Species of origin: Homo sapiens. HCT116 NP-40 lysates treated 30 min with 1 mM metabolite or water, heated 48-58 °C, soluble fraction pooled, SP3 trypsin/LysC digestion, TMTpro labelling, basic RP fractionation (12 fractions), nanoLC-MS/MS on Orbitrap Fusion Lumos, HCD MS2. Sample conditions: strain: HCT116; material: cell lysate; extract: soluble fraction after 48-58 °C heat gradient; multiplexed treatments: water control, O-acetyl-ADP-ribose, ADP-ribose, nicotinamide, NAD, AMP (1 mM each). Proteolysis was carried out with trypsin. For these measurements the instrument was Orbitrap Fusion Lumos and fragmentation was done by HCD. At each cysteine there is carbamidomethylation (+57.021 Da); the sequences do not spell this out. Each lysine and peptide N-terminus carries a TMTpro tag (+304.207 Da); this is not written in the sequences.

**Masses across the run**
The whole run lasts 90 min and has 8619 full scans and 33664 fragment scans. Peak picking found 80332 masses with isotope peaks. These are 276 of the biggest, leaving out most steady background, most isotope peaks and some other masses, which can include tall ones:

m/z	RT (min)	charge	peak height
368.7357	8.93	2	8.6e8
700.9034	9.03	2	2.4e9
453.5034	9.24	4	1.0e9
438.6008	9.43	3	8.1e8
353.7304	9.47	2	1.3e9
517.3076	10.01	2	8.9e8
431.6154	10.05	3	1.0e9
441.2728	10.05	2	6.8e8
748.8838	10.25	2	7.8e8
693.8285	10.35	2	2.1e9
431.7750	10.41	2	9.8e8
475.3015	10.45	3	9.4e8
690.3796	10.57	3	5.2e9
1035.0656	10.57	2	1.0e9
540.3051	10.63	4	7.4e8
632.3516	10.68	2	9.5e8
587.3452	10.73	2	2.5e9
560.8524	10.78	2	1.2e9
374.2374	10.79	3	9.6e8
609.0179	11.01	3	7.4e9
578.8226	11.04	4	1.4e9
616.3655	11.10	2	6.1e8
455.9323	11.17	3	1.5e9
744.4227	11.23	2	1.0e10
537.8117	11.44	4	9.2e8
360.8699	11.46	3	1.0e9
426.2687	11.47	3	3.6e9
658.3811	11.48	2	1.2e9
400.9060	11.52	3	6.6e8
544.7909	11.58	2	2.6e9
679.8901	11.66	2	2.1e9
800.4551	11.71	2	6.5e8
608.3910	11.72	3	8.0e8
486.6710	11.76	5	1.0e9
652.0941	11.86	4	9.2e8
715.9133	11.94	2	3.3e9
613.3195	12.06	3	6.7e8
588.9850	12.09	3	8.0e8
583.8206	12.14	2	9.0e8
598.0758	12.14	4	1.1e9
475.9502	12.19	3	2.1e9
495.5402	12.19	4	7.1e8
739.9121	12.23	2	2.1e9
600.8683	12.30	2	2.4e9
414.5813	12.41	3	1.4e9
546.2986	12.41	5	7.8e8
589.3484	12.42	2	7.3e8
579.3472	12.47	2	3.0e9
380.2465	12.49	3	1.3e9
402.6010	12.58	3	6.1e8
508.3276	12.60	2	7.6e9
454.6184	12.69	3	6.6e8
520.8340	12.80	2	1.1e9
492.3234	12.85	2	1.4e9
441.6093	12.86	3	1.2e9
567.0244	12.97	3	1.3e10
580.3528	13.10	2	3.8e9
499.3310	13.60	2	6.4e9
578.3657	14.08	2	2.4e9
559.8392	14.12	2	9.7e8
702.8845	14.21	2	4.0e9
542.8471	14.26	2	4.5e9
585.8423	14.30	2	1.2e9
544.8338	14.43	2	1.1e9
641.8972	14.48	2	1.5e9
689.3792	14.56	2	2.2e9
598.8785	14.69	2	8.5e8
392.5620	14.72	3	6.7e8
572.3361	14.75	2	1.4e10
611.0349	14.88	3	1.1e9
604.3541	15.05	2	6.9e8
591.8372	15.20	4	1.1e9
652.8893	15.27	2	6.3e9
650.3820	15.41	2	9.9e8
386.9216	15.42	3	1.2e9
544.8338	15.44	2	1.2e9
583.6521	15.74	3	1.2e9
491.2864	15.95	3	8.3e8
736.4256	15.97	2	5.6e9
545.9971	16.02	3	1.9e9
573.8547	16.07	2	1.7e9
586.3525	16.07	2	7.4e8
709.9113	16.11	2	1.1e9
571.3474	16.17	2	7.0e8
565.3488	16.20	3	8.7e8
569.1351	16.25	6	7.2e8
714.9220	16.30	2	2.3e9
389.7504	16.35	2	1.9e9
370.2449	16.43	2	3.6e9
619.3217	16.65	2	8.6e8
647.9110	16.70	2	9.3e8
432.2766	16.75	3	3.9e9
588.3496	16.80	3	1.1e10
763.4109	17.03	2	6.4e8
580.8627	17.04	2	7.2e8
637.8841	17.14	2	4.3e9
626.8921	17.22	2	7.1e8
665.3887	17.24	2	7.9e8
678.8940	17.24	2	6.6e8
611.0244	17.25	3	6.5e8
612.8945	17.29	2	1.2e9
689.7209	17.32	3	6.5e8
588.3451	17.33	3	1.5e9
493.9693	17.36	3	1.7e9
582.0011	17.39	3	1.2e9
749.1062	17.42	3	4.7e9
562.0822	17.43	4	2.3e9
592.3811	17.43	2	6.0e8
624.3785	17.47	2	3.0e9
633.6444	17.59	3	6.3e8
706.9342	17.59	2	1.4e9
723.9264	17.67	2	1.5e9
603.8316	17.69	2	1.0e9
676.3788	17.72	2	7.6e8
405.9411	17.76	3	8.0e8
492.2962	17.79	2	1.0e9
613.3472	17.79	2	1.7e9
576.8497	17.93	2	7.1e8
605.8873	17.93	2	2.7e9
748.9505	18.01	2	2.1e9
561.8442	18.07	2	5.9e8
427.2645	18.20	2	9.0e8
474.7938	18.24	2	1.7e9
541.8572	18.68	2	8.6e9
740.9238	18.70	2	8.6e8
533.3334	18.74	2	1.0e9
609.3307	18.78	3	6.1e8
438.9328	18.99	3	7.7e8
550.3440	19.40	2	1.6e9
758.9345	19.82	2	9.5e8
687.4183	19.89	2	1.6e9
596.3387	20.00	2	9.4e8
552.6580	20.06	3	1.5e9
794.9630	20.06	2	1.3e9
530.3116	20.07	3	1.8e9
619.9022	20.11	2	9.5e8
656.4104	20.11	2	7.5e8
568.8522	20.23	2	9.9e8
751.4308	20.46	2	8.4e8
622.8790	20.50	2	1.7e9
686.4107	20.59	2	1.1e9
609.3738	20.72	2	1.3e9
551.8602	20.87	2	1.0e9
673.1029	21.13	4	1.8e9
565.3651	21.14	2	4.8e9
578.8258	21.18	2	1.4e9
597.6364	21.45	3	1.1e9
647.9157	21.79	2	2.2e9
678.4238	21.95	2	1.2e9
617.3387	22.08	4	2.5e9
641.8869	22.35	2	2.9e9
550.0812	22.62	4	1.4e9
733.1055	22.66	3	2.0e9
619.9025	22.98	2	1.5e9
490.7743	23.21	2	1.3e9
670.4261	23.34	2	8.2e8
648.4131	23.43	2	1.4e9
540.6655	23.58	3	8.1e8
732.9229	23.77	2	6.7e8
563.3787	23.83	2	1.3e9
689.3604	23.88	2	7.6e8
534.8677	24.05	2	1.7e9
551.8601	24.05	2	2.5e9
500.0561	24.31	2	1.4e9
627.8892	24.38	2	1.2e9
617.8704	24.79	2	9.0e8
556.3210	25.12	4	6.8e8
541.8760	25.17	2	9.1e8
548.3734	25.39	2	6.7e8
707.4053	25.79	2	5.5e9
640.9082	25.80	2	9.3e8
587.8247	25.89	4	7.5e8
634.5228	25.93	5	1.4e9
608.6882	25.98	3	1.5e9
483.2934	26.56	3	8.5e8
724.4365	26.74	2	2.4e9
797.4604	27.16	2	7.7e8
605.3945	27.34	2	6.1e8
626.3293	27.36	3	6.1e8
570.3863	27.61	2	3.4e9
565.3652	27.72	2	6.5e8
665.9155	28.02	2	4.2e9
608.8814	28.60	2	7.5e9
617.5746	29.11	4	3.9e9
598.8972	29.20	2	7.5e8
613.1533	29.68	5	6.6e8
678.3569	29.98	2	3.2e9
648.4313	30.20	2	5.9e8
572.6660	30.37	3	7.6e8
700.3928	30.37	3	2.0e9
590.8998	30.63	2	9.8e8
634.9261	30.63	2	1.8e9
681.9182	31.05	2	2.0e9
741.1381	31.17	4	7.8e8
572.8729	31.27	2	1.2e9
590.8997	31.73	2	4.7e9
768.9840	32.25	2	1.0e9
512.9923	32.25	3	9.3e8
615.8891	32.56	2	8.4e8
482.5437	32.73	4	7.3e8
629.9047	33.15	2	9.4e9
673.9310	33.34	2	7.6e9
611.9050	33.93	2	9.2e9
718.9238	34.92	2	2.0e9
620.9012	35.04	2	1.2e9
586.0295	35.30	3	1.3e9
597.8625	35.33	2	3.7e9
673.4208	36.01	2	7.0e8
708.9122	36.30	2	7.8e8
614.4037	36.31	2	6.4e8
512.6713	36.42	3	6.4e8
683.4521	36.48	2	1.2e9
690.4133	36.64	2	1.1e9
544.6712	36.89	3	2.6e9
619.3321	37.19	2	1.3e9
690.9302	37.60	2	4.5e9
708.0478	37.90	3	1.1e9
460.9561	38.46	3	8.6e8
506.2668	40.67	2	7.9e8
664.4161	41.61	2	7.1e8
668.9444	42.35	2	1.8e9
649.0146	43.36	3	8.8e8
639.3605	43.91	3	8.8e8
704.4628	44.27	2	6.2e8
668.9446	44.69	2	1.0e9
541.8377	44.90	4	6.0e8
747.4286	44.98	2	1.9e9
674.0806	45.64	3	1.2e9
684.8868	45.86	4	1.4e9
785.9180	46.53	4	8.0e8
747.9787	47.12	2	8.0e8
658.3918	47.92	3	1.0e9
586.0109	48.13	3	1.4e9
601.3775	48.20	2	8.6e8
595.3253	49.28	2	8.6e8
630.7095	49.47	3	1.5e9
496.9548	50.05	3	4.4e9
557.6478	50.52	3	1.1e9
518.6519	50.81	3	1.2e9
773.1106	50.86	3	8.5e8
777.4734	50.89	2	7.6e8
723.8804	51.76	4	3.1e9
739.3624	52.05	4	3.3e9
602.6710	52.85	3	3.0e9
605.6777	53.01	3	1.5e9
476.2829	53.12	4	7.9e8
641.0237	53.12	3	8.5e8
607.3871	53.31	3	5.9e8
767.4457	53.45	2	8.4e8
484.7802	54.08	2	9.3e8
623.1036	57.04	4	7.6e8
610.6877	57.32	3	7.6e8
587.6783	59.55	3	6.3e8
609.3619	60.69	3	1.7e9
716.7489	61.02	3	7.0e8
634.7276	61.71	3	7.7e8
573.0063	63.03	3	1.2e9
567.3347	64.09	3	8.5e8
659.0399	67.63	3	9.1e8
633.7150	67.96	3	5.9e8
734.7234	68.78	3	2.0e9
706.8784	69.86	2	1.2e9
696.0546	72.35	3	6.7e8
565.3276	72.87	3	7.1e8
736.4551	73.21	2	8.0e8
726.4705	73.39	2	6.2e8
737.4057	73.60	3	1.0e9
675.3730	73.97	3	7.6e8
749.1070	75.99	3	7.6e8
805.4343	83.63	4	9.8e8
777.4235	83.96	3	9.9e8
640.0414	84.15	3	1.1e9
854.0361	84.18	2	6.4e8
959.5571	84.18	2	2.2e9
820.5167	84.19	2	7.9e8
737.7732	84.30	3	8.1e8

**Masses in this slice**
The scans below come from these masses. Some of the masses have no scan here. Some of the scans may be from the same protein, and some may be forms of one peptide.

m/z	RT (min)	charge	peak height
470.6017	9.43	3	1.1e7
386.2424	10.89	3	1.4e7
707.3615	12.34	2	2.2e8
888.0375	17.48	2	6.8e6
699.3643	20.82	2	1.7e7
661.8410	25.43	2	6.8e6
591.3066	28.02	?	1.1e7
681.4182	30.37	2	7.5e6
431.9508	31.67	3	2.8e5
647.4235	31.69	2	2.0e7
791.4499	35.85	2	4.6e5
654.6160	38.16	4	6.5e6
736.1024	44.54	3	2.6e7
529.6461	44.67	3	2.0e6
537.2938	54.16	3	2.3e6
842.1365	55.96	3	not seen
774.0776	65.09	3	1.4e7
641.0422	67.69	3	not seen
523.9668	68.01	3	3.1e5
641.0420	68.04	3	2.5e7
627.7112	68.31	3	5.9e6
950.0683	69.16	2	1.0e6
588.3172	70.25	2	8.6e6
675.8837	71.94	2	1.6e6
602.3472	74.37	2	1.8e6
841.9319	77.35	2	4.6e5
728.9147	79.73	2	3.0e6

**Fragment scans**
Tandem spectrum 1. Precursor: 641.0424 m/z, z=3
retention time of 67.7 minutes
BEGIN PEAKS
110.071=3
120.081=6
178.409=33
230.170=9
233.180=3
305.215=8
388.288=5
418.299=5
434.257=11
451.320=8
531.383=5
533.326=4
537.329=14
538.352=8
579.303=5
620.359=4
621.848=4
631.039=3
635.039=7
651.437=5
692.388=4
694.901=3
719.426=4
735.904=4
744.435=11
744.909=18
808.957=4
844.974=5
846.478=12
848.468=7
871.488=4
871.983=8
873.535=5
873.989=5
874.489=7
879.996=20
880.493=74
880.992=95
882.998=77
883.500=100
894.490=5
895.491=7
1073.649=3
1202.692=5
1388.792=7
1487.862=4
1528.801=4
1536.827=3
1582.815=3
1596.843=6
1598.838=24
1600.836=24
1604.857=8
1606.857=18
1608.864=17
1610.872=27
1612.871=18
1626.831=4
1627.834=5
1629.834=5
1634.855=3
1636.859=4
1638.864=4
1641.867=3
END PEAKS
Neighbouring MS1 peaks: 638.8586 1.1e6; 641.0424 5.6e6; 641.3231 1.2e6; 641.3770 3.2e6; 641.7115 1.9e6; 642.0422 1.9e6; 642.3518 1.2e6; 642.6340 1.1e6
Peptide: unassigned

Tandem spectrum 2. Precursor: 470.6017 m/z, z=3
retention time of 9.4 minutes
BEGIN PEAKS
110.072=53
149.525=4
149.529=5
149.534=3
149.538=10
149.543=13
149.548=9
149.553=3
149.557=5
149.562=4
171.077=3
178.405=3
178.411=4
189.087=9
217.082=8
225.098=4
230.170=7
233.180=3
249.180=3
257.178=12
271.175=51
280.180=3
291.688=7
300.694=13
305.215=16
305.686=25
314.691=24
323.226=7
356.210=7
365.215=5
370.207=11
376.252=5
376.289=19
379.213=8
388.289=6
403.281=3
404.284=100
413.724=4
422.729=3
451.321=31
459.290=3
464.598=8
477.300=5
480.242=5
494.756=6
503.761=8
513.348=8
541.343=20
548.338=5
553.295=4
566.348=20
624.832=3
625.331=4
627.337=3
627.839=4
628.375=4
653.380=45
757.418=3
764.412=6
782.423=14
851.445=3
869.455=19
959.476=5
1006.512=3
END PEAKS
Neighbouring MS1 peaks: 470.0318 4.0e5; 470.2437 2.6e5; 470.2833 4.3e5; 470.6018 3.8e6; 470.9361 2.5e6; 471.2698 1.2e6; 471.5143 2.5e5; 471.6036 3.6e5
Peptide: VHSESDK
Probability: 0.99
From: A-kinase anchor protein 12 (AKAP12, Q02952)
Matched peaks: 110.07 = imm(H) | 189.09 = int. SE-CO | 217.08 = int. SE | 225.10 = int. HS | 271.18 = b2²⁺ | 305.22 = whole tag | 305.69 = b3-H2O²⁺ | 314.69 = b3²⁺ | 370.21 = b4-H2O²⁺ | 376.29 = a1 | 379.21 = b4²⁺ | 404.28 = b1 | 413.72 = b5-H2O²⁺ | 422.73 = b5²⁺ | 451.32 = y1 | 464.60 = precursor-H2O³⁺ | 480.24 = b6²⁺ | 494.76 = y6-H2O²⁺ | 503.76 = y6²⁺ | 513.35 = a2 | 541.34 = b2 | 548.34 = y2-H2O | 566.35 = y2 | 628.38 = b3 | 653.38 = y3 | 757.42 = b4 | 764.41 = y4-H2O | 782.42 = y4 | 851.45 = y5-H2O | 869.46 = y5 | 959.48 = b6 | 1006.51 = y6

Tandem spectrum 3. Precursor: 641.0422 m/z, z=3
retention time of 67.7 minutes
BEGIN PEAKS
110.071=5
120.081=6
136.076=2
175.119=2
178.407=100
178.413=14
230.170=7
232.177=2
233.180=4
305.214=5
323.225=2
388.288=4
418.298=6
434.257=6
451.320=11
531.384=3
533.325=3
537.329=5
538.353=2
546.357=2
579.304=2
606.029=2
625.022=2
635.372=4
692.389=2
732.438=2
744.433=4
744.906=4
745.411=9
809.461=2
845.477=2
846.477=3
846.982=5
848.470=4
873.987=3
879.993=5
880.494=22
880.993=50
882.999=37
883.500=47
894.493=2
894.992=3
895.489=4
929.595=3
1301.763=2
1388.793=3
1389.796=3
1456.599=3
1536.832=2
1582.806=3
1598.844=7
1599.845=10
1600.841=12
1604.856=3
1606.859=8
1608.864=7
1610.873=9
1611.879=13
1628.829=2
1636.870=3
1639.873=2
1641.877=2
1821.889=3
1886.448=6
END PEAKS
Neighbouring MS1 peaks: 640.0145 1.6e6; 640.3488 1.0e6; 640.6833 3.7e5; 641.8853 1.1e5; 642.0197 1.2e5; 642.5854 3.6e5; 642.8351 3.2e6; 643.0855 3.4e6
Peptide: unidentified

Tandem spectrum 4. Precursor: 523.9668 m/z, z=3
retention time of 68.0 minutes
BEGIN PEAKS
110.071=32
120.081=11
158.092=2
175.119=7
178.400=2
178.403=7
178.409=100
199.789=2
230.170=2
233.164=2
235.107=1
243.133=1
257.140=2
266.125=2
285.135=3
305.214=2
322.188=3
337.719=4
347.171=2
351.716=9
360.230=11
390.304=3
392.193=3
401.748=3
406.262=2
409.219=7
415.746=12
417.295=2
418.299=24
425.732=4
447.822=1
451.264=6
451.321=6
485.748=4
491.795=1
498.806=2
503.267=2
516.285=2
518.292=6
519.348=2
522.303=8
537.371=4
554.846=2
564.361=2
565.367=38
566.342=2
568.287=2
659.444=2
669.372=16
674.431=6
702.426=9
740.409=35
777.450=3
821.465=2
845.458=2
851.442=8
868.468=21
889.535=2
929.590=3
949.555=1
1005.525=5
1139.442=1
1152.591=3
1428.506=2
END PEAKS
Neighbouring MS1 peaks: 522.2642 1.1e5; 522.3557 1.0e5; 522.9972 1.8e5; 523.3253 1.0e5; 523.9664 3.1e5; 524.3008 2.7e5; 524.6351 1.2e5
Peptide: LFHQAFISFR
Probability: 0.99
From: ATP-dependent RNA helicase SUPV3L1, mitochondrial (SUPV3L1, Q8IYB8)
Matched peaks: 110.07 = imm(H) | 120.08 = imm(F) | 158.09 = y1-NH3 | 175.12 = y1 | 235.11 = int. SF | 257.14 = int. FH-CO | 266.13 = int. HQ | 285.14 = int. FH | 305.21 = whole tag | 322.19 = y2 | 347.17 = int. QAF | 351.72 = b3²⁺ | 390.30 = a1 | 392.19 = y3-NH3 | 409.22 = y3 | 415.75 = b4²⁺ | 418.30 = b1 | 425.73 = y7-H2O²⁺ | 451.26 = b5²⁺ | 503.27 = y8²⁺ | 516.29 = b6-NH3²⁺ | 518.29 = precursor-NH3³⁺ | 522.30 = y4 | 537.37 = a2 | 565.37 = b2 | 568.29 = y9-NH3²⁺ | 669.37 = y5 | 674.43 = a3 | 702.43 = b3 | 740.41 = y6 | 851.44 = y7-NH3 | 868.47 = y7 | 1005.53 = y8 | 1152.59 = y9

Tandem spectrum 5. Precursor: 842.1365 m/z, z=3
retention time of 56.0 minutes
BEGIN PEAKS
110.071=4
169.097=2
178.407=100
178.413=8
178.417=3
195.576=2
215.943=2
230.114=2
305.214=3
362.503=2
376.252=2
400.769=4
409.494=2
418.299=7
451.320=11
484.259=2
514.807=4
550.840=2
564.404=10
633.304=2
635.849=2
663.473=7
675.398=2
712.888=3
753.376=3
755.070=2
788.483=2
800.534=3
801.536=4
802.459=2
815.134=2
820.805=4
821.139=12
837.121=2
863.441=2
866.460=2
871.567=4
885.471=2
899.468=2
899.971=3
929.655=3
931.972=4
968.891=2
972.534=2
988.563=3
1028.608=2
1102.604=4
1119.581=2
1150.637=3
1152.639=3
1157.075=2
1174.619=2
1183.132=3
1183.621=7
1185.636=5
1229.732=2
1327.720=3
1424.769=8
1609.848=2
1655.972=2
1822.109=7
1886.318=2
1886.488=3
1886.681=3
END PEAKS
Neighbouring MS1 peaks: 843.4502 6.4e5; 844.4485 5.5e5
Peptide: ATEM[Oxidation]LTSELQTQAHVIK
Probability: 0.99
From: A-kinase anchor protein 12 (AKAP12, Q02952)
Matched peaks: 110.07 = imm(H) | 305.21 = whole tag | 376.25 = b1 | 400.77 = y4²⁺ | 451.32 = y1 | 550.84 = y7²⁺ | 564.40 = y2 | 663.47 = y3 | 753.38 = b4 | 800.53 = y4 | 802.46 = b5-CH4SO | 820.81 = precursor-CH4SO³⁺ | 866.46 = b5 | 871.57 = y5 | 1119.58 = b8-CH4SO

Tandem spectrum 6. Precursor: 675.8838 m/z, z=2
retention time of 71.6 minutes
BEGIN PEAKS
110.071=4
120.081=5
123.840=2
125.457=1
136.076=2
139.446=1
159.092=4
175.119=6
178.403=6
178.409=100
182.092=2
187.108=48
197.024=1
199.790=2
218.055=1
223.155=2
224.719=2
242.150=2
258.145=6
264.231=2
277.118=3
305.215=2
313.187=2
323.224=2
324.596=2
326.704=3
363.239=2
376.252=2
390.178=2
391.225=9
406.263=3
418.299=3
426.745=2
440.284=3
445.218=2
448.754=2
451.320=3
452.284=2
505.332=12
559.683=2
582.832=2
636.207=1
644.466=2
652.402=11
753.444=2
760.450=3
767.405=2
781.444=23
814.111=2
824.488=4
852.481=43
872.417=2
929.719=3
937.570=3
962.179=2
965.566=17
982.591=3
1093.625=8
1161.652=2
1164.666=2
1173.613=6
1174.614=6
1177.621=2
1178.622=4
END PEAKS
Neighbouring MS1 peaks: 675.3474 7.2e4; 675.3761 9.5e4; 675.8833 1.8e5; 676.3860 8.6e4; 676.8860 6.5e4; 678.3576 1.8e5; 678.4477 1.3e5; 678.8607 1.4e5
Peptide: TVFEALQAPA
Probability: 0.99
From: AP-2 complex subunit alpha-1 (AP2A1, O95782) (or a close relative)
Matched peaks: 120.08 = imm(F) | 187.11 = y2 | 242.15 = int. LQ | 258.15 = y3 | 277.12 = int. FE | 305.22 = whole tag | 313.19 = int. ALQ | 406.26 = b1 | 505.33 = b2 | 652.40 = b3 | 753.44 = a4 | 781.44 = b4 | 824.49 = a5 | 852.48 = b5 | 937.57 = a6 | 965.57 = b6 | 1093.63 = b7 | 1164.67 = b8

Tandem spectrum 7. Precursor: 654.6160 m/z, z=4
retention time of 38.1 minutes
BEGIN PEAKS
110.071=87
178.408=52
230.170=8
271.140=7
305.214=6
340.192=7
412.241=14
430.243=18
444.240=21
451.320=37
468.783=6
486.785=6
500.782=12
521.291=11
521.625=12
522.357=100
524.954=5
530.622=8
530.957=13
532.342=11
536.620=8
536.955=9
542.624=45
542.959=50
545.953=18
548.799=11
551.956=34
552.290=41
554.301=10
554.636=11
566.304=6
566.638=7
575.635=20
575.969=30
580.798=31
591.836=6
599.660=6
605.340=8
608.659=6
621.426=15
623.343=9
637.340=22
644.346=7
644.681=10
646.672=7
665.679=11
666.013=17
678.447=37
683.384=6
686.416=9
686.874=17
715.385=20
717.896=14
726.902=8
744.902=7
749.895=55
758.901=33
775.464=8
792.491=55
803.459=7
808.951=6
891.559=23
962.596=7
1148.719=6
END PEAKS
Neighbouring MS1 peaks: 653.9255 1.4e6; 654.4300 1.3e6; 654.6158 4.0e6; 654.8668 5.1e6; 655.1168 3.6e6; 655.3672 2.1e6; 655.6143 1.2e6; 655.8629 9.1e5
Peptide: INM[Oxidation]AHLCIVGSHAVNGVAK
Probability: 0.99
From: Glycogen phosphorylase, liver form (PYGL, P06737)
Matched peaks: 110.07 = imm(H) | 271.14 = int. VNG | 305.21 = whole tag | 444.24 = b5²⁺ | 451.32 = y1 | 500.78 = b6²⁺ | 522.36 = y2 | 532.34 = b2 | 551.96 = b12³⁺ | 552.29 = b12³⁺ M+1 | 575.64 = b13³⁺ | 575.97 = b13³⁺ M+1 | 580.80 = b7²⁺ | 608.66 = b14³⁺ | 621.43 = y3 | 637.34 = b8²⁺ | 646.67 = b15³⁺ | 665.68 = b16³⁺ | 666.01 = b16³⁺ M+1 | 678.45 = y4 | 686.42 = b4-CH4SO | 686.87 = b9²⁺ | 715.39 = b10²⁺ | 749.90 = b11-H2O²⁺ | 758.90 = b11²⁺ | 775.46 = y5-NH3 | 792.49 = y5 | 891.56 = y6 | 962.60 = y7

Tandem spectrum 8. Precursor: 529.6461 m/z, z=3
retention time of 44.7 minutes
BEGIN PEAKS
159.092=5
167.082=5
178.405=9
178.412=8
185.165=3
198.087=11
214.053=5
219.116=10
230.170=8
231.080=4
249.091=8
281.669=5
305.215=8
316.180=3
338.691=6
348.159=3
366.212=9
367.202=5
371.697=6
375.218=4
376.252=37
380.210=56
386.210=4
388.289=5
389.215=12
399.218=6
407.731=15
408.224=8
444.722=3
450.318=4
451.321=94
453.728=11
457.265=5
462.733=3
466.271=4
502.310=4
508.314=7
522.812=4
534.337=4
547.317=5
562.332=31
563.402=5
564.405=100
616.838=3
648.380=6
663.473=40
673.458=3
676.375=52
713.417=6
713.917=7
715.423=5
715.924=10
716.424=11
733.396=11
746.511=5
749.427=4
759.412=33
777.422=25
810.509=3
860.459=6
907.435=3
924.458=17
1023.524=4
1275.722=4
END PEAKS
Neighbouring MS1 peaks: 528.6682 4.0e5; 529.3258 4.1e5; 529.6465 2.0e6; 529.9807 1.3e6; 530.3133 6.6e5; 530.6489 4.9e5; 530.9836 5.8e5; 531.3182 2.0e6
Peptide: AWNTM[Oxidation]VLK
Probability: 0.99
From: Glycogen phosphorylase, liver form (PYGL, P06737)
Matched peaks: 159.09 = imm(W) | 231.08 = int. TM[Oxidation]-H2O | 249.09 = int. TM[Oxidation] | 305.22 = whole tag | 348.16 = int. TM[Oxidation]V | 376.25 = b1 | 451.32 = y1 | 508.31 = precursor-CH4SO³⁺ | 534.34 = a2 | 562.33 = b2 | 564.41 = y2 | 648.38 = a3 | 663.47 = y3 | 676.38 = b3 | 746.51 = y4-CH4SO | 749.43 = a4 | 759.41 = b4-H2O | 777.42 = b4 | 810.51 = y4 | 860.46 = b5-CH4SO | 907.44 = b5-NH3 | 924.46 = b5 | 1023.52 = b6

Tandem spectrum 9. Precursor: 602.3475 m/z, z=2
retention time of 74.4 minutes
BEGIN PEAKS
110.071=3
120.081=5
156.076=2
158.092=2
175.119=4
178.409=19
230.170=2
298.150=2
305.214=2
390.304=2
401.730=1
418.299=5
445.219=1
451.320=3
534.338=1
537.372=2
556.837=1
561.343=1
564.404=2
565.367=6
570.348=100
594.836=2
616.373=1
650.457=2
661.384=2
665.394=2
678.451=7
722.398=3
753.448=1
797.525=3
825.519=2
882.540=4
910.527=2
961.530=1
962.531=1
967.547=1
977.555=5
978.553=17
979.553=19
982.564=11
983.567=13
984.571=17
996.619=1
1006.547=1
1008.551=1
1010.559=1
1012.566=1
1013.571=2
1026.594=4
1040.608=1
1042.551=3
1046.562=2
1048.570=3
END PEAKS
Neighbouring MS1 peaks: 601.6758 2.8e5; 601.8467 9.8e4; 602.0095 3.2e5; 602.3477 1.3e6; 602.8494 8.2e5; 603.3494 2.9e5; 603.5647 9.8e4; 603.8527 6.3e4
Peptide: LFIFGM[Oxidation]R
Probability: 0.85
From: Glycogen phosphorylase, liver form (PYGL, P06737)
Matched peaks: 120.08 = imm(F) | 158.09 = y1-NH3 | 175.12 = y1 | 305.21 = whole tag | 390.30 = a1 | 418.30 = b1 | 537.37 = a2 | 565.37 = b2 | 570.35 = precursor-CH4SO²⁺ | 650.46 = a3 | 678.45 = b3 | 722.40 = y6-CH4SO | 797.53 = a4 | 825.52 = b4 | 882.54 = b5

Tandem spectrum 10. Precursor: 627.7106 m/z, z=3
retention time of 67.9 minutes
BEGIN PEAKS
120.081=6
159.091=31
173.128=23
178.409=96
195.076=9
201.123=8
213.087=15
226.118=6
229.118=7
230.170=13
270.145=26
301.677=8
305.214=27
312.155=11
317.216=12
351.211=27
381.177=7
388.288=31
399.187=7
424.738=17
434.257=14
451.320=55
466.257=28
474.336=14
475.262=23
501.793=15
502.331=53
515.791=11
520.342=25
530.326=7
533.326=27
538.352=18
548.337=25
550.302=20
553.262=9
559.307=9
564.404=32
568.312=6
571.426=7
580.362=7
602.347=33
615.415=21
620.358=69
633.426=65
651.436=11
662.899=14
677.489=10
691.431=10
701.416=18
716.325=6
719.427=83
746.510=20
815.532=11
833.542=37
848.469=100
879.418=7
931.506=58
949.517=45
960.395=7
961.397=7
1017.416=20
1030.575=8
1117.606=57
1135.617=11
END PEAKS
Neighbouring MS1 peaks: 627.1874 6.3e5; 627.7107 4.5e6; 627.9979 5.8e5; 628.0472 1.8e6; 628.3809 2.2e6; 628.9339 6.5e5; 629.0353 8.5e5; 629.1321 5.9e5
Peptide: unidentified

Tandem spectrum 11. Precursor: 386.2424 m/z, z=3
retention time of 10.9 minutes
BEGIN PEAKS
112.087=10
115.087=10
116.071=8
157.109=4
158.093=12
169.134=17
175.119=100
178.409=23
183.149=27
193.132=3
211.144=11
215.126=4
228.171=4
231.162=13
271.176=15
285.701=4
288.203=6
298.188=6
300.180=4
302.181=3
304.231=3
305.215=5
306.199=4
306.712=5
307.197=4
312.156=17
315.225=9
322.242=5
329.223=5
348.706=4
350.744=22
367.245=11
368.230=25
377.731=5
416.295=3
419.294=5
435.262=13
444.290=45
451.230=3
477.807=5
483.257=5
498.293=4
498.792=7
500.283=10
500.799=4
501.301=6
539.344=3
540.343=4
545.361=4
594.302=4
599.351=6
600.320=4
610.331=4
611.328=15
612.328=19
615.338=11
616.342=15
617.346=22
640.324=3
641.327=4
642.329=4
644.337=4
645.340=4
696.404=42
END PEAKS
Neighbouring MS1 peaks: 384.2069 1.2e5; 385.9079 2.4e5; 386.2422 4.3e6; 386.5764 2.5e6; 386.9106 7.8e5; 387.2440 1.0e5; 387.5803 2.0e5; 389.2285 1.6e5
Peptide: RPVDPIR
Probability: 0.99
From: ATP-dependent RNA helicase SUPV3L1, mitochondrial (SUPV3L1, Q8IYB8)
Matched peaks: 112.09 = imm(R-NH3) | 157.11 = y1-H2O | 158.09 = y1-NH3 | 175.12 = y1 | 193.13 = y3²⁺ | 231.16 = b1²⁺ | 271.18 = y2-NH3 | 288.20 = y2 | 300.18 = y5²⁺ | 305.22 = whole tag | 312.16 = int. PVD | 329.22 = b3²⁺ | 348.71 = y6²⁺ | 367.25 = y3-H2O | 368.23 = y3-NH3 | 377.73 = b4-H2O²⁺ | 435.26 = b5²⁺ | 483.26 = y4-NH3 | 500.28 = y4 | 599.35 = y5 | 696.40 = y6

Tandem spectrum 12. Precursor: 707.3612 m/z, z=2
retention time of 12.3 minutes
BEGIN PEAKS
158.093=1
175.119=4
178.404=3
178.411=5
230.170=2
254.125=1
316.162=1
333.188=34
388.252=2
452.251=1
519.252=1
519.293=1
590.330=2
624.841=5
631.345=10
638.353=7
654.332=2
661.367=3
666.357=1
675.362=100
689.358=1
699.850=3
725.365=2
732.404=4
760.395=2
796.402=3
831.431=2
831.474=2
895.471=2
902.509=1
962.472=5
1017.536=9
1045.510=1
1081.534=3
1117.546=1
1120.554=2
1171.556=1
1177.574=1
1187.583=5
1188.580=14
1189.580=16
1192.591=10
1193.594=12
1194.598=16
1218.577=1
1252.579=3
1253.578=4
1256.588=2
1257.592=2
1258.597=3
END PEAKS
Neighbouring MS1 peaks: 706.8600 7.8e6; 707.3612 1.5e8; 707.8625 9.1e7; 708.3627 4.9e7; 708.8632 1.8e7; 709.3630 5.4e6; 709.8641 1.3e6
Peptide: M[Oxidation]MAAAVADGTR
Probability: 0.99
From: A-kinase anchor protein 12 (AKAP12, Q02952)
Matched peaks: 158.09 = y1-NH3 | 175.12 = y1 | 316.16 = y3-NH3 | 333.19 = y3 | 452.25 = b1 | 519.25 = y5 | 519.29 = b2-CH4SO | 590.33 = b3-CH4SO | 654.33 = b3 | 661.37 = b4-CH4SO | 675.36 = precursor-CH4SO²⁺ | 689.36 = y7 | 725.37 = b4 | 732.40 = b5-CH4SO | 760.40 = y8 | 796.40 = b5 | 831.43 = y9 | 831.47 = b6-CH4SO | 895.47 = b6 | 902.51 = b7-CH4SO | 962.47 = y10 | 1017.54 = b8-CH4SO | 1081.53 = b8 | 1120.55 = b9-H2O

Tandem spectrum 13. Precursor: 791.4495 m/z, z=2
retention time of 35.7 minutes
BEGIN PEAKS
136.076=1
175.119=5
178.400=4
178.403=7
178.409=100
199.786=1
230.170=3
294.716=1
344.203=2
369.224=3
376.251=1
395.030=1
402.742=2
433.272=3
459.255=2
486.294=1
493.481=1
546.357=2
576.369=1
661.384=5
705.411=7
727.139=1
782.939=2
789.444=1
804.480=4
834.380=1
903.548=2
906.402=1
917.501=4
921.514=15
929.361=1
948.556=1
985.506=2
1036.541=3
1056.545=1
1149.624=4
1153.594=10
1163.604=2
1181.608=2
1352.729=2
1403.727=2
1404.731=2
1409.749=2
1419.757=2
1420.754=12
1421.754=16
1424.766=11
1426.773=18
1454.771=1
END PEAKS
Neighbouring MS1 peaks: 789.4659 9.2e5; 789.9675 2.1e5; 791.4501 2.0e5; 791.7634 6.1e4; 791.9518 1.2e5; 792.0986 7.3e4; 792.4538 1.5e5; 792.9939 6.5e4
Peptide: QLDQQYTILR
Probability: 0.99
From: Isoform 2 of MARVEL domain-containing protein 3 (MARVELD3, Q96A59-2)
Matched peaks: 136.08 = imm(Y) | 175.12 = y1 | 433.27 = b1 | 546.36 = b2 | 661.38 = b3 | 782.94 = precursor-NH3²⁺ | 789.44 = b4 | 917.50 = b5 | 921.51 = y7 | 1036.54 = y8 | 1149.62 = y9 | 1163.60 = b7-H2O | 1181.61 = b7

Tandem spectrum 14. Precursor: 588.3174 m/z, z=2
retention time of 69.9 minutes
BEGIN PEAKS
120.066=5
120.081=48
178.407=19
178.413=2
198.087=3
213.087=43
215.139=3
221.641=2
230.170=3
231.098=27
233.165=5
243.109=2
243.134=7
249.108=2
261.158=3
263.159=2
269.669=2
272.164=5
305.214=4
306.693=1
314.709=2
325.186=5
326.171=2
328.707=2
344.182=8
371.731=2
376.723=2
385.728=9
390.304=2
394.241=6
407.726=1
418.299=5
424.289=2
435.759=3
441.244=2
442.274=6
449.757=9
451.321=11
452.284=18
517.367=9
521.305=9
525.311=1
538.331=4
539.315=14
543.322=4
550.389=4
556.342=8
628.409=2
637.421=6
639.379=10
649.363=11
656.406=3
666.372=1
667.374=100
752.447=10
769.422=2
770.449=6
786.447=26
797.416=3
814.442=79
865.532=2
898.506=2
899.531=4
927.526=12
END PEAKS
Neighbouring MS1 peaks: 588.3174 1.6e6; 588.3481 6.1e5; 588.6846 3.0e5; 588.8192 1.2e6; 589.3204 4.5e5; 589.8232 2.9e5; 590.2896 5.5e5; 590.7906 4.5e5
Peptide: FSQFLET
Probability: 0.99
From: Glycogen phosphorylase, liver form (PYGL, P06737)
Matched peaks: 120.07 = y1 | 120.08 = imm(F) | 215.14 = int. LE-CO | 231.10 = y2-H2O | 233.17 = int. FL-CO | 243.13 = int. LE | 249.11 = y2 | 261.16 = int. FL | 305.21 = whole tag | 344.18 = y3-H2O | 424.29 = a1 | 452.28 = b1 | 521.31 = b2-H2O | 539.32 = b2 | 639.38 = a3 | 649.36 = b3-H2O | 667.37 = b3 | 786.45 = a4 | 797.42 = b4-NH3 | 814.44 = b4 | 899.53 = a5 | 927.53 = b5

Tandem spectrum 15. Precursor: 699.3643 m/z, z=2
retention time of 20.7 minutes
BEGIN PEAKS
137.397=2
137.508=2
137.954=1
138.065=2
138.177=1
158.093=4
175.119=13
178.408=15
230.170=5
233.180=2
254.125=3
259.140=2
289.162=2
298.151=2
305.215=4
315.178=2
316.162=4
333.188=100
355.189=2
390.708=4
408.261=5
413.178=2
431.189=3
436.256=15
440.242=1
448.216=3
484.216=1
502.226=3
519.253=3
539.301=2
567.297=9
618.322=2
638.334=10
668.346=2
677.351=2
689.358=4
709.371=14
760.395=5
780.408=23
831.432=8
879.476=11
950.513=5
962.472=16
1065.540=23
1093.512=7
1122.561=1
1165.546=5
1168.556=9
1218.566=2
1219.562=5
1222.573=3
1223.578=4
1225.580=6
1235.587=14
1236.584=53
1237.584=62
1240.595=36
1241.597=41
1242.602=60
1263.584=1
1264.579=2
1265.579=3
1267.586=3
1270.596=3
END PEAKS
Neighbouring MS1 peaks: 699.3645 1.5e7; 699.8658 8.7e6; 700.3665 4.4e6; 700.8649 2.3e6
Compared with scan 12, the neutral mass is about 15.99 Da lighter. The peaks in common include scan 12's y1, y3, y5, y7, y8, y9 and y10. Moved by the same mass: scan 12's b1 to 436.26, b3 to 638.33, b4 to 709.37, b5 to 780.41, b6 to 879.48.
Peptide: MMAAAVADGTR
Probability: 0.99
From: A-kinase anchor protein 12 (AKAP12, Q02952)
Matched peaks: 158.09 = y1-NH3 | 175.12 = y1 | 259.14 = y2-NH3 | 305.22 = whole tag | 315.18 = y3-H2O | 316.16 = y3-NH3 | 333.19 = y3 | 408.26 = a1 | 431.19 = y4-NH3 | 436.26 = b1 | 448.22 = y4 | 502.23 = y5-NH3 | 519.25 = y5 | 539.30 = a2 | 567.30 = b2 | 618.32 = y6 | 638.33 = b3 | 689.36 = y7 | 709.37 = b4 | 760.40 = y8 | 780.41 = b5 | 831.43 = y9 | 879.48 = b6 | 950.51 = b7 | 962.47 = y10 | 1065.54 = b8 | 1122.56 = b9

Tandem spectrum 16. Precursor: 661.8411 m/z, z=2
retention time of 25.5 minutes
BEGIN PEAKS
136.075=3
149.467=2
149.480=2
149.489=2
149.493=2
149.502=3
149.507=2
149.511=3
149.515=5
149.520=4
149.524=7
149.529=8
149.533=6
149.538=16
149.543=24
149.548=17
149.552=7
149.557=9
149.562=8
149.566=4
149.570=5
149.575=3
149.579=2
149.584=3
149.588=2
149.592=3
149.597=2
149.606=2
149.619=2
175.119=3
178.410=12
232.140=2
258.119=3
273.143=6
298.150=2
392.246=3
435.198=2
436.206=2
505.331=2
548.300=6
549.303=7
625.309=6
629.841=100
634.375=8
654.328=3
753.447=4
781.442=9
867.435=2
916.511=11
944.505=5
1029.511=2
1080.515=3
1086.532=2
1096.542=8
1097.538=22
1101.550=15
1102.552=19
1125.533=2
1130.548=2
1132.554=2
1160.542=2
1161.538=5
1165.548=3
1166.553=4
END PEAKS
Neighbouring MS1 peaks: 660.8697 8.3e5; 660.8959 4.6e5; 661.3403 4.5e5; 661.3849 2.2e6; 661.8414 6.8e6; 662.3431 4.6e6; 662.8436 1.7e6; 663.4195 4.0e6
Peptide: SLEFYM[Oxidation]GR
Probability: 0.90
From: Glycogen phosphorylase, liver form (PYGL, P06737) (or a close relative)
Matched peaks: 136.08 = imm(Y) | 175.12 = y1 | 232.14 = y2 | 392.25 = b1 | 505.33 = b2 | 625.31 = y5-CH4SO | 629.84 = precursor-CH4SO²⁺ | 634.38 = b3 | 753.45 = a4 | 781.44 = b4 | 867.44 = y7-CH4SO | 916.51 = a5 | 944.51 = b5 | 1130.55 = b7-H2O

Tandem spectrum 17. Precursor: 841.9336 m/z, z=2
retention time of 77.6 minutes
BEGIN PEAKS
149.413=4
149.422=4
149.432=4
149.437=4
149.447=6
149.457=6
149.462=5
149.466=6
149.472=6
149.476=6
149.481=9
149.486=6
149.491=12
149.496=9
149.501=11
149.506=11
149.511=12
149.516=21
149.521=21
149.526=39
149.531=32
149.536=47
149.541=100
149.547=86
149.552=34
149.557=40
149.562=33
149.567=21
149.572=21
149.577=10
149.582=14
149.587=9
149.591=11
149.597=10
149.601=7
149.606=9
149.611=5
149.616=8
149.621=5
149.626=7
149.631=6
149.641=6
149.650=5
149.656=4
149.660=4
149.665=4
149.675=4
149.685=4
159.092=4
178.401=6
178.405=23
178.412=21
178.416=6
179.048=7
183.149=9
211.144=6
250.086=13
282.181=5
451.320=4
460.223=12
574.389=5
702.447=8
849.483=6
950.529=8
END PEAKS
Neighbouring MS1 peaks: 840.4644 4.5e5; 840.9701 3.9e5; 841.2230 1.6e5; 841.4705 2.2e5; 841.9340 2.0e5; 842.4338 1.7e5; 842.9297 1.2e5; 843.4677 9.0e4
Peptide: IGVGAM[Oxidation]TWSPLAC
Probability: 0.65
From: Voltage-gated potassium channel subunit beta-1 (KCNAB1, Q14722) (or a close relative), if the peptide is right
Matched peaks: 159.09 = imm(W) | 179.05 = y1 | 250.09 = y2 | 460.22 = y4 | 574.39 = b3 | 702.45 = b5 | 849.48 = b6 | 950.53 = b7

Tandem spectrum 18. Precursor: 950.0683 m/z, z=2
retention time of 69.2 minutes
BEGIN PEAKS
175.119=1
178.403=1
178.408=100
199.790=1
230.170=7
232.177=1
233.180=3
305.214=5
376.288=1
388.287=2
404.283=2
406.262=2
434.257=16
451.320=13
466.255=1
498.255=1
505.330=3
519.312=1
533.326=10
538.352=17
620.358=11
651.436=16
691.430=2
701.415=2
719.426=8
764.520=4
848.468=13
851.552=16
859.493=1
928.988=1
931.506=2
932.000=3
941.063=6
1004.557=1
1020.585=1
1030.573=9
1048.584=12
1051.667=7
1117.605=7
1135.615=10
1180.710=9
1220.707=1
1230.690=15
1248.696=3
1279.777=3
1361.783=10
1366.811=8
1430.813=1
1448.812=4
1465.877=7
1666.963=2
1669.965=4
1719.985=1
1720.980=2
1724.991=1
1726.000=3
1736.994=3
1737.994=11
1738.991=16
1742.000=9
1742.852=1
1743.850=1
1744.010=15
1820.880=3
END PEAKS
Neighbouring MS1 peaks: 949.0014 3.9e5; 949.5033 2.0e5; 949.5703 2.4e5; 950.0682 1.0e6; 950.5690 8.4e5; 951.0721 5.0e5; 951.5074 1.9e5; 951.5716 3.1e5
Peptide: EVSVETVSILSK
Probability: 0.99
From: A-kinase anchor protein 12 (AKAP12, Q02952)
Matched peaks: 305.21 = whole tag | 406.26 = a1 | 434.26 = b1 | 451.32 = y1 | 505.33 = a2 | 533.33 = b2 | 538.35 = y2 | 620.36 = b3 | 651.44 = y3 | 691.43 = a4 | 701.42 = b4-H2O | 719.43 = b4 | 764.52 = y4 | 848.47 = b5 | 851.55 = y5 | 931.51 = b6-H2O | 941.06 = precursor-H2O²⁺ | 1020.59 = a7 | 1030.57 = b7-H2O | 1048.58 = b7 | 1051.67 = y7 | 1117.61 = b8-H2O | 1135.62 = b8 | 1180.71 = y8 | 1220.71 = a9 | 1230.69 = b9-H2O | 1248.70 = b9 | 1279.78 = y9 | 1361.78 = b10 | 1366.81 = y10 | 1430.81 = b11-H2O | 1448.81 = b11 | 1465.88 = y11

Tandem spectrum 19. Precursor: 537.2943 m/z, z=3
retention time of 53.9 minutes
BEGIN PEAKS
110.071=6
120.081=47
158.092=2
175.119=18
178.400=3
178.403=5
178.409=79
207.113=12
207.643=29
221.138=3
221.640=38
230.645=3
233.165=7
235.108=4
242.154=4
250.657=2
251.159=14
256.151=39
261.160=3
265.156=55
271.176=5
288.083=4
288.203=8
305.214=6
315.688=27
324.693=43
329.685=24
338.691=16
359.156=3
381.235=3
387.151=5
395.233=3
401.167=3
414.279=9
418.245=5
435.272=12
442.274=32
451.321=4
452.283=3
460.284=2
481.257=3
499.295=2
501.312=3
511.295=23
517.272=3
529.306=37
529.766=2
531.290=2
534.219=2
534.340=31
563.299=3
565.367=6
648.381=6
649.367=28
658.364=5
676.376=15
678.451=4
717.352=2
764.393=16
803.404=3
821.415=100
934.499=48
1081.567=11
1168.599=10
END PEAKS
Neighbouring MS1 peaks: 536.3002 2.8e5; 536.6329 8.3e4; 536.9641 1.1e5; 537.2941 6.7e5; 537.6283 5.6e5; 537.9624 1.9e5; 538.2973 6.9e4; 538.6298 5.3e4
Peptide: HSFLGDDVFLR
Probability: 0.99
From: Glycogen phosphorylase, liver form (PYGL, P06737)
Matched peaks: 110.07 = imm(H) | 120.08 = imm(F) | 158.09 = y1-NH3 | 175.12 = y1 | 207.11 = int. SF-CO | 221.64 = b1²⁺ | 233.17 = int. FL-CO | 235.11 = int. SF | 256.15 = b2-H2O²⁺ | 261.16 = int. FL | 265.16 = b2²⁺ | 271.18 = y2-NH3 | 288.08 = int. GDD | 288.20 = y2 | 305.21 = whole tag | 329.69 = b3-H2O²⁺ | 338.69 = b3²⁺ | 387.15 = int. GDDV | 395.23 = b4²⁺ | 401.17 = int. LGDD | 414.28 = a1 | 418.25 = y3-NH3 | 435.27 = y3 | 442.27 = b1 | 481.26 = b6²⁺ | 501.31 = a2 | 511.30 = b2-H2O | 529.31 = b2 | 529.77 = b7-H2O²⁺ | 531.29 = precursor-H2O³⁺ | 534.34 = y4 | 648.38 = a3 | 649.37 = y5 | 658.36 = b3-H2O | 676.38 = b3 | 764.39 = y6 | 803.40 = y7-H2O | 821.42 = y7 | 934.50 = y8 | 1081.57 = y9 | 1168.60 = y10

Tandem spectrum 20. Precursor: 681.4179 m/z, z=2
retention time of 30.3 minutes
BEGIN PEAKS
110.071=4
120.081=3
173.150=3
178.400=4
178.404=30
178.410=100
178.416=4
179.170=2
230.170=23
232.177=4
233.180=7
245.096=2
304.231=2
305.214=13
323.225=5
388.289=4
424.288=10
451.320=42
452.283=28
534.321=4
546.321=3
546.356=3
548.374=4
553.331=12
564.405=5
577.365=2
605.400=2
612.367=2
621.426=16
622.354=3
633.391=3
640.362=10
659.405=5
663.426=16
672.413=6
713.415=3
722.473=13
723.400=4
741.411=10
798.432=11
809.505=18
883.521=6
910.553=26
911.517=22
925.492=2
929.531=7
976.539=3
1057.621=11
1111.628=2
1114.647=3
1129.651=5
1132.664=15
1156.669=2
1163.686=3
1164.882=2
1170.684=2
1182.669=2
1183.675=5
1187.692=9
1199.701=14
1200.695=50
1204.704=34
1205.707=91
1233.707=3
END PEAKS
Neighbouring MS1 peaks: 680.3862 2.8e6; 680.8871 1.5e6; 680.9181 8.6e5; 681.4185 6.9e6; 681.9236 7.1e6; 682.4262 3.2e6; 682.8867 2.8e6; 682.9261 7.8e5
Peptide: FTSTGLK
Probability: 0.99
From: A-kinase anchor protein 12 (AKAP12, Q02952)
Matched peaks: 120.08 = imm(F) | 305.21 = whole tag | 424.29 = a1 | 451.32 = y1 | 452.28 = b1 | 553.33 = b2 | 564.41 = y2 | 612.37 = a3 | 621.43 = y3 | 622.35 = b3-H2O | 640.36 = b3 | 672.41 = precursor-H2O²⁺ | 713.42 = a4 | 722.47 = y4 | 723.40 = b4-H2O | 741.41 = b4 | 798.43 = b5 | 809.51 = y5 | 883.52 = a6 | 910.55 = y6 | 911.52 = b6

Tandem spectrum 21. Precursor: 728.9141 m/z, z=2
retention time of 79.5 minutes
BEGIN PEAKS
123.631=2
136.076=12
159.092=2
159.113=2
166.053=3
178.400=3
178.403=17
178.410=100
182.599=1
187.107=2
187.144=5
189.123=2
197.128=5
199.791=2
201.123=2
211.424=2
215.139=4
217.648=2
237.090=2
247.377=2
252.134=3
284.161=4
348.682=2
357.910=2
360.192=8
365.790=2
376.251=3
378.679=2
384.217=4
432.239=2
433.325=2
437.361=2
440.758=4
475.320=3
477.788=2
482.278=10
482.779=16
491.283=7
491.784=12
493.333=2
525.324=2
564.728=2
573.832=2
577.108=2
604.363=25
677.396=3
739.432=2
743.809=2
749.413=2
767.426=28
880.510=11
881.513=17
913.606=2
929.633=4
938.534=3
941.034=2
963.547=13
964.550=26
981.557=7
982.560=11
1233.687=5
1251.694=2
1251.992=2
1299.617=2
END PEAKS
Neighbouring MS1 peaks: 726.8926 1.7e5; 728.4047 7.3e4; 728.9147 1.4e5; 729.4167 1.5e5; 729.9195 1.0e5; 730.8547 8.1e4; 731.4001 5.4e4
Peptide: AVEYLTLSSVA
Probability: 0.99
From: AP-2 complex subunit alpha-1 (AP2A1, O95782)
Matched peaks: 136.08 = imm(Y) | 189.12 = y2 | 376.25 = b1 | 475.32 = b2 | 491.28 = int. YLTL | 604.36 = b3 | 739.43 = a4 | 749.41 = b4-H2O | 767.43 = b4 | 880.51 = b5 | 963.55 = b6-H2O | 981.56 = b6

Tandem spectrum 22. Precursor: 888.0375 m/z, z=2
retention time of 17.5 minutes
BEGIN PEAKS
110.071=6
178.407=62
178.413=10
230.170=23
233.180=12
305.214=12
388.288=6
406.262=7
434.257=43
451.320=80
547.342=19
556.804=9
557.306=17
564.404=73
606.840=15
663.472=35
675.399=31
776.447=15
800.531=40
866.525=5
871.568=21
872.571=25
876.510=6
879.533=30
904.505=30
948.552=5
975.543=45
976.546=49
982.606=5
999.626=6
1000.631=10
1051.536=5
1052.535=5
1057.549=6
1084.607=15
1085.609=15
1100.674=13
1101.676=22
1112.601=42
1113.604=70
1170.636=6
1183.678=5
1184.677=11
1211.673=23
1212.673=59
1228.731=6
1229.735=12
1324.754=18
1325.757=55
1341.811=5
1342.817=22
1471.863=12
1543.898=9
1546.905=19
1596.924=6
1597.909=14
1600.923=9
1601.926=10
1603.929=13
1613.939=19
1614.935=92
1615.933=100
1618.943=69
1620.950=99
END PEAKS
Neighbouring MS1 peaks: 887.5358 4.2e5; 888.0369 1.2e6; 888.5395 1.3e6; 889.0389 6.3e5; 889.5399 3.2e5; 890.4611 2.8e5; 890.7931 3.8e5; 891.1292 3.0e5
Compared with scan 5, this peptide measures about 749.33 Da lighter. Recurring here: that scan's y1, y2, y3, y4 and y5.
Peptide: ELQTQAHVIK
Probability: 0.99
From: A-kinase anchor protein 12 (AKAP12, Q02952)
Matched peaks: 110.07 = imm(H) | 305.21 = whole tag | 406.26 = a1 | 434.26 = b1 | 451.32 = y1 | 547.34 = b2 | 556.80 = b7²⁺ | 564.40 = y2 | 663.47 = y3 | 675.40 = b3 | 776.45 = b4 | 800.53 = y4 | 871.57 = y5 | 876.51 = a5 | 904.51 = b5 | 975.54 = b6 | 976.55 = b6 M+1 | 982.61 = y6-NH3 | 999.63 = y6 | 1084.61 = a7 | 1085.61 = a7 M+1 | 1100.67 = y7 | 1112.60 = b7 | 1183.68 = a8 | 1211.67 = b8 | 1228.73 = y8 | 1324.75 = b9 | 1341.81 = y9

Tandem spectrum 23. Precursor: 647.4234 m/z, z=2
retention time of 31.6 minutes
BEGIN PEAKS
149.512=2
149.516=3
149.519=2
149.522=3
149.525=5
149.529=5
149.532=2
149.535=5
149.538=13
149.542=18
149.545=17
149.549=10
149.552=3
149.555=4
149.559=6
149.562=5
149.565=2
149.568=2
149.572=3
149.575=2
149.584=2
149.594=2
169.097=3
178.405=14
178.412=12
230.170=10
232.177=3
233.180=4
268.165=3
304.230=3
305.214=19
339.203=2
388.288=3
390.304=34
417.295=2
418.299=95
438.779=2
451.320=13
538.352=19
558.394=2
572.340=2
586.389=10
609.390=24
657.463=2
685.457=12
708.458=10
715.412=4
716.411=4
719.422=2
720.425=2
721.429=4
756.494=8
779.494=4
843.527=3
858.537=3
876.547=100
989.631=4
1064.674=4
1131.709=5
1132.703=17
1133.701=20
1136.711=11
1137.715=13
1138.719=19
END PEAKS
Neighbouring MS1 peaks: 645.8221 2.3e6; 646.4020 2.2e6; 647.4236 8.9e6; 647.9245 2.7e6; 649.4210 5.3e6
Peptide: LPAVASK
Probability: 0.99
From: Phosphoribosylformylglycinamidine synthase (PFAS, O15067)
Matched peaks: 169.10 = int. PA | 268.17 = int. PAV | 305.21 = whole tag | 339.20 = int. PAVA | 390.30 = a1 | 418.30 = b1 | 438.78 = y6²⁺ | 451.32 = y1 | 538.35 = y2 | 558.39 = a3 | 586.39 = b3 | 609.39 = y3 | 657.46 = a4 | 685.46 = b4 | 708.46 = y4 | 756.49 = b5 | 779.49 = y5 | 843.53 = b6 | 858.54 = y6-H2O | 876.55 = y6

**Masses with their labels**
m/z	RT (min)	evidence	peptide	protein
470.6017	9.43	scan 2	VHSESDK	AKAP12
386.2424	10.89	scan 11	RPVDPIR	SUPV3L1
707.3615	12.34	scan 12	M[Oxidation]MAAAVADGTR	AKAP12
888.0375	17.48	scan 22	ELQTQAHVIK	AKAP12
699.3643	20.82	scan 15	MMAAAVADGTR	AKAP12
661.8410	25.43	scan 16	SLEFYM[Oxidation]GR	PYGL (or a close relative)
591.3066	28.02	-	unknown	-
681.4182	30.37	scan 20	FTSTGLK	AKAP12
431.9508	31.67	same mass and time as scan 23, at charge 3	LPAVASK	PFAS
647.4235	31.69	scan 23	LPAVASK	PFAS
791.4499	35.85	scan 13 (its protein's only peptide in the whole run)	QLDQQYTILR	MARVELD3 (rests on one peptide)
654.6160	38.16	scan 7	INM[Oxidation]AHLCIVGSHAVNGVAK	PYGL
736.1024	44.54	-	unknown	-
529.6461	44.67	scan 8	AWNTM[Oxidation]VLK	PYGL
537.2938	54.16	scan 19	HSFLGDDVFLR	PYGL
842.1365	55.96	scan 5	ATEM[Oxidation]LTSELQTQAHVIK	AKAP12
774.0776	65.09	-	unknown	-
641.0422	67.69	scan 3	unknown	-
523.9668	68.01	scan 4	LFHQAFISFR	SUPV3L1
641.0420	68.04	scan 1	unknown	-
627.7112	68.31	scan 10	unknown	-
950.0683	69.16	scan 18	EVSVETVSILSK	AKAP12
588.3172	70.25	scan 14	FSQFLET	PYGL
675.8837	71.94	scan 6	TVFEALQAPA	AP2A1 (or a close relative)
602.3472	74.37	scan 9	LFIFGM[Oxidation]R	PYGL
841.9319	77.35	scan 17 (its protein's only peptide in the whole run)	IGVGAM[Oxidation]TWSPLAC (uncertain)	KCNAB1 (or a close relative), if the peptide is right (rests on one peptide)
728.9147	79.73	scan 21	AVEYLTLSSVA	AP2A1

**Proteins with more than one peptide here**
- Scans 2, 5, 12, 15, 18, 20 and 22: 6 peptides of A-kinase anchor protein 12 (AKAP12, Q02952). These scans cover residues 520-526, 891-901, 1249-1260, 1568-1584 and 1751-1757 of its 1782 residues.
- Scans 4 and 11: 2 peptides of ATP-dependent RNA helicase SUPV3L1, mitochondrial (SUPV3L1, Q8IYB8). These scans cover residues 119-128 and 500-506 of its 786 residues.
- Scans 6 and 21: 2 peptides of AP-2 complex subunit alpha-1 (AP2A1, O95782). These scans cover residues 482-491 and 580-590 of its 977 residues. 1 of the peptides could also come from a close relative.
- Scans 7, 8, 9, 14, 16 and 19: 6 peptides of Glycogen phosphorylase, liver form (PYGL, P06737). These scans cover residues 87-94, 440-458, 523-533, 546-552, 709-715 and 797-804 of its 847 residues. 1 of the peptides could also come from a close relative.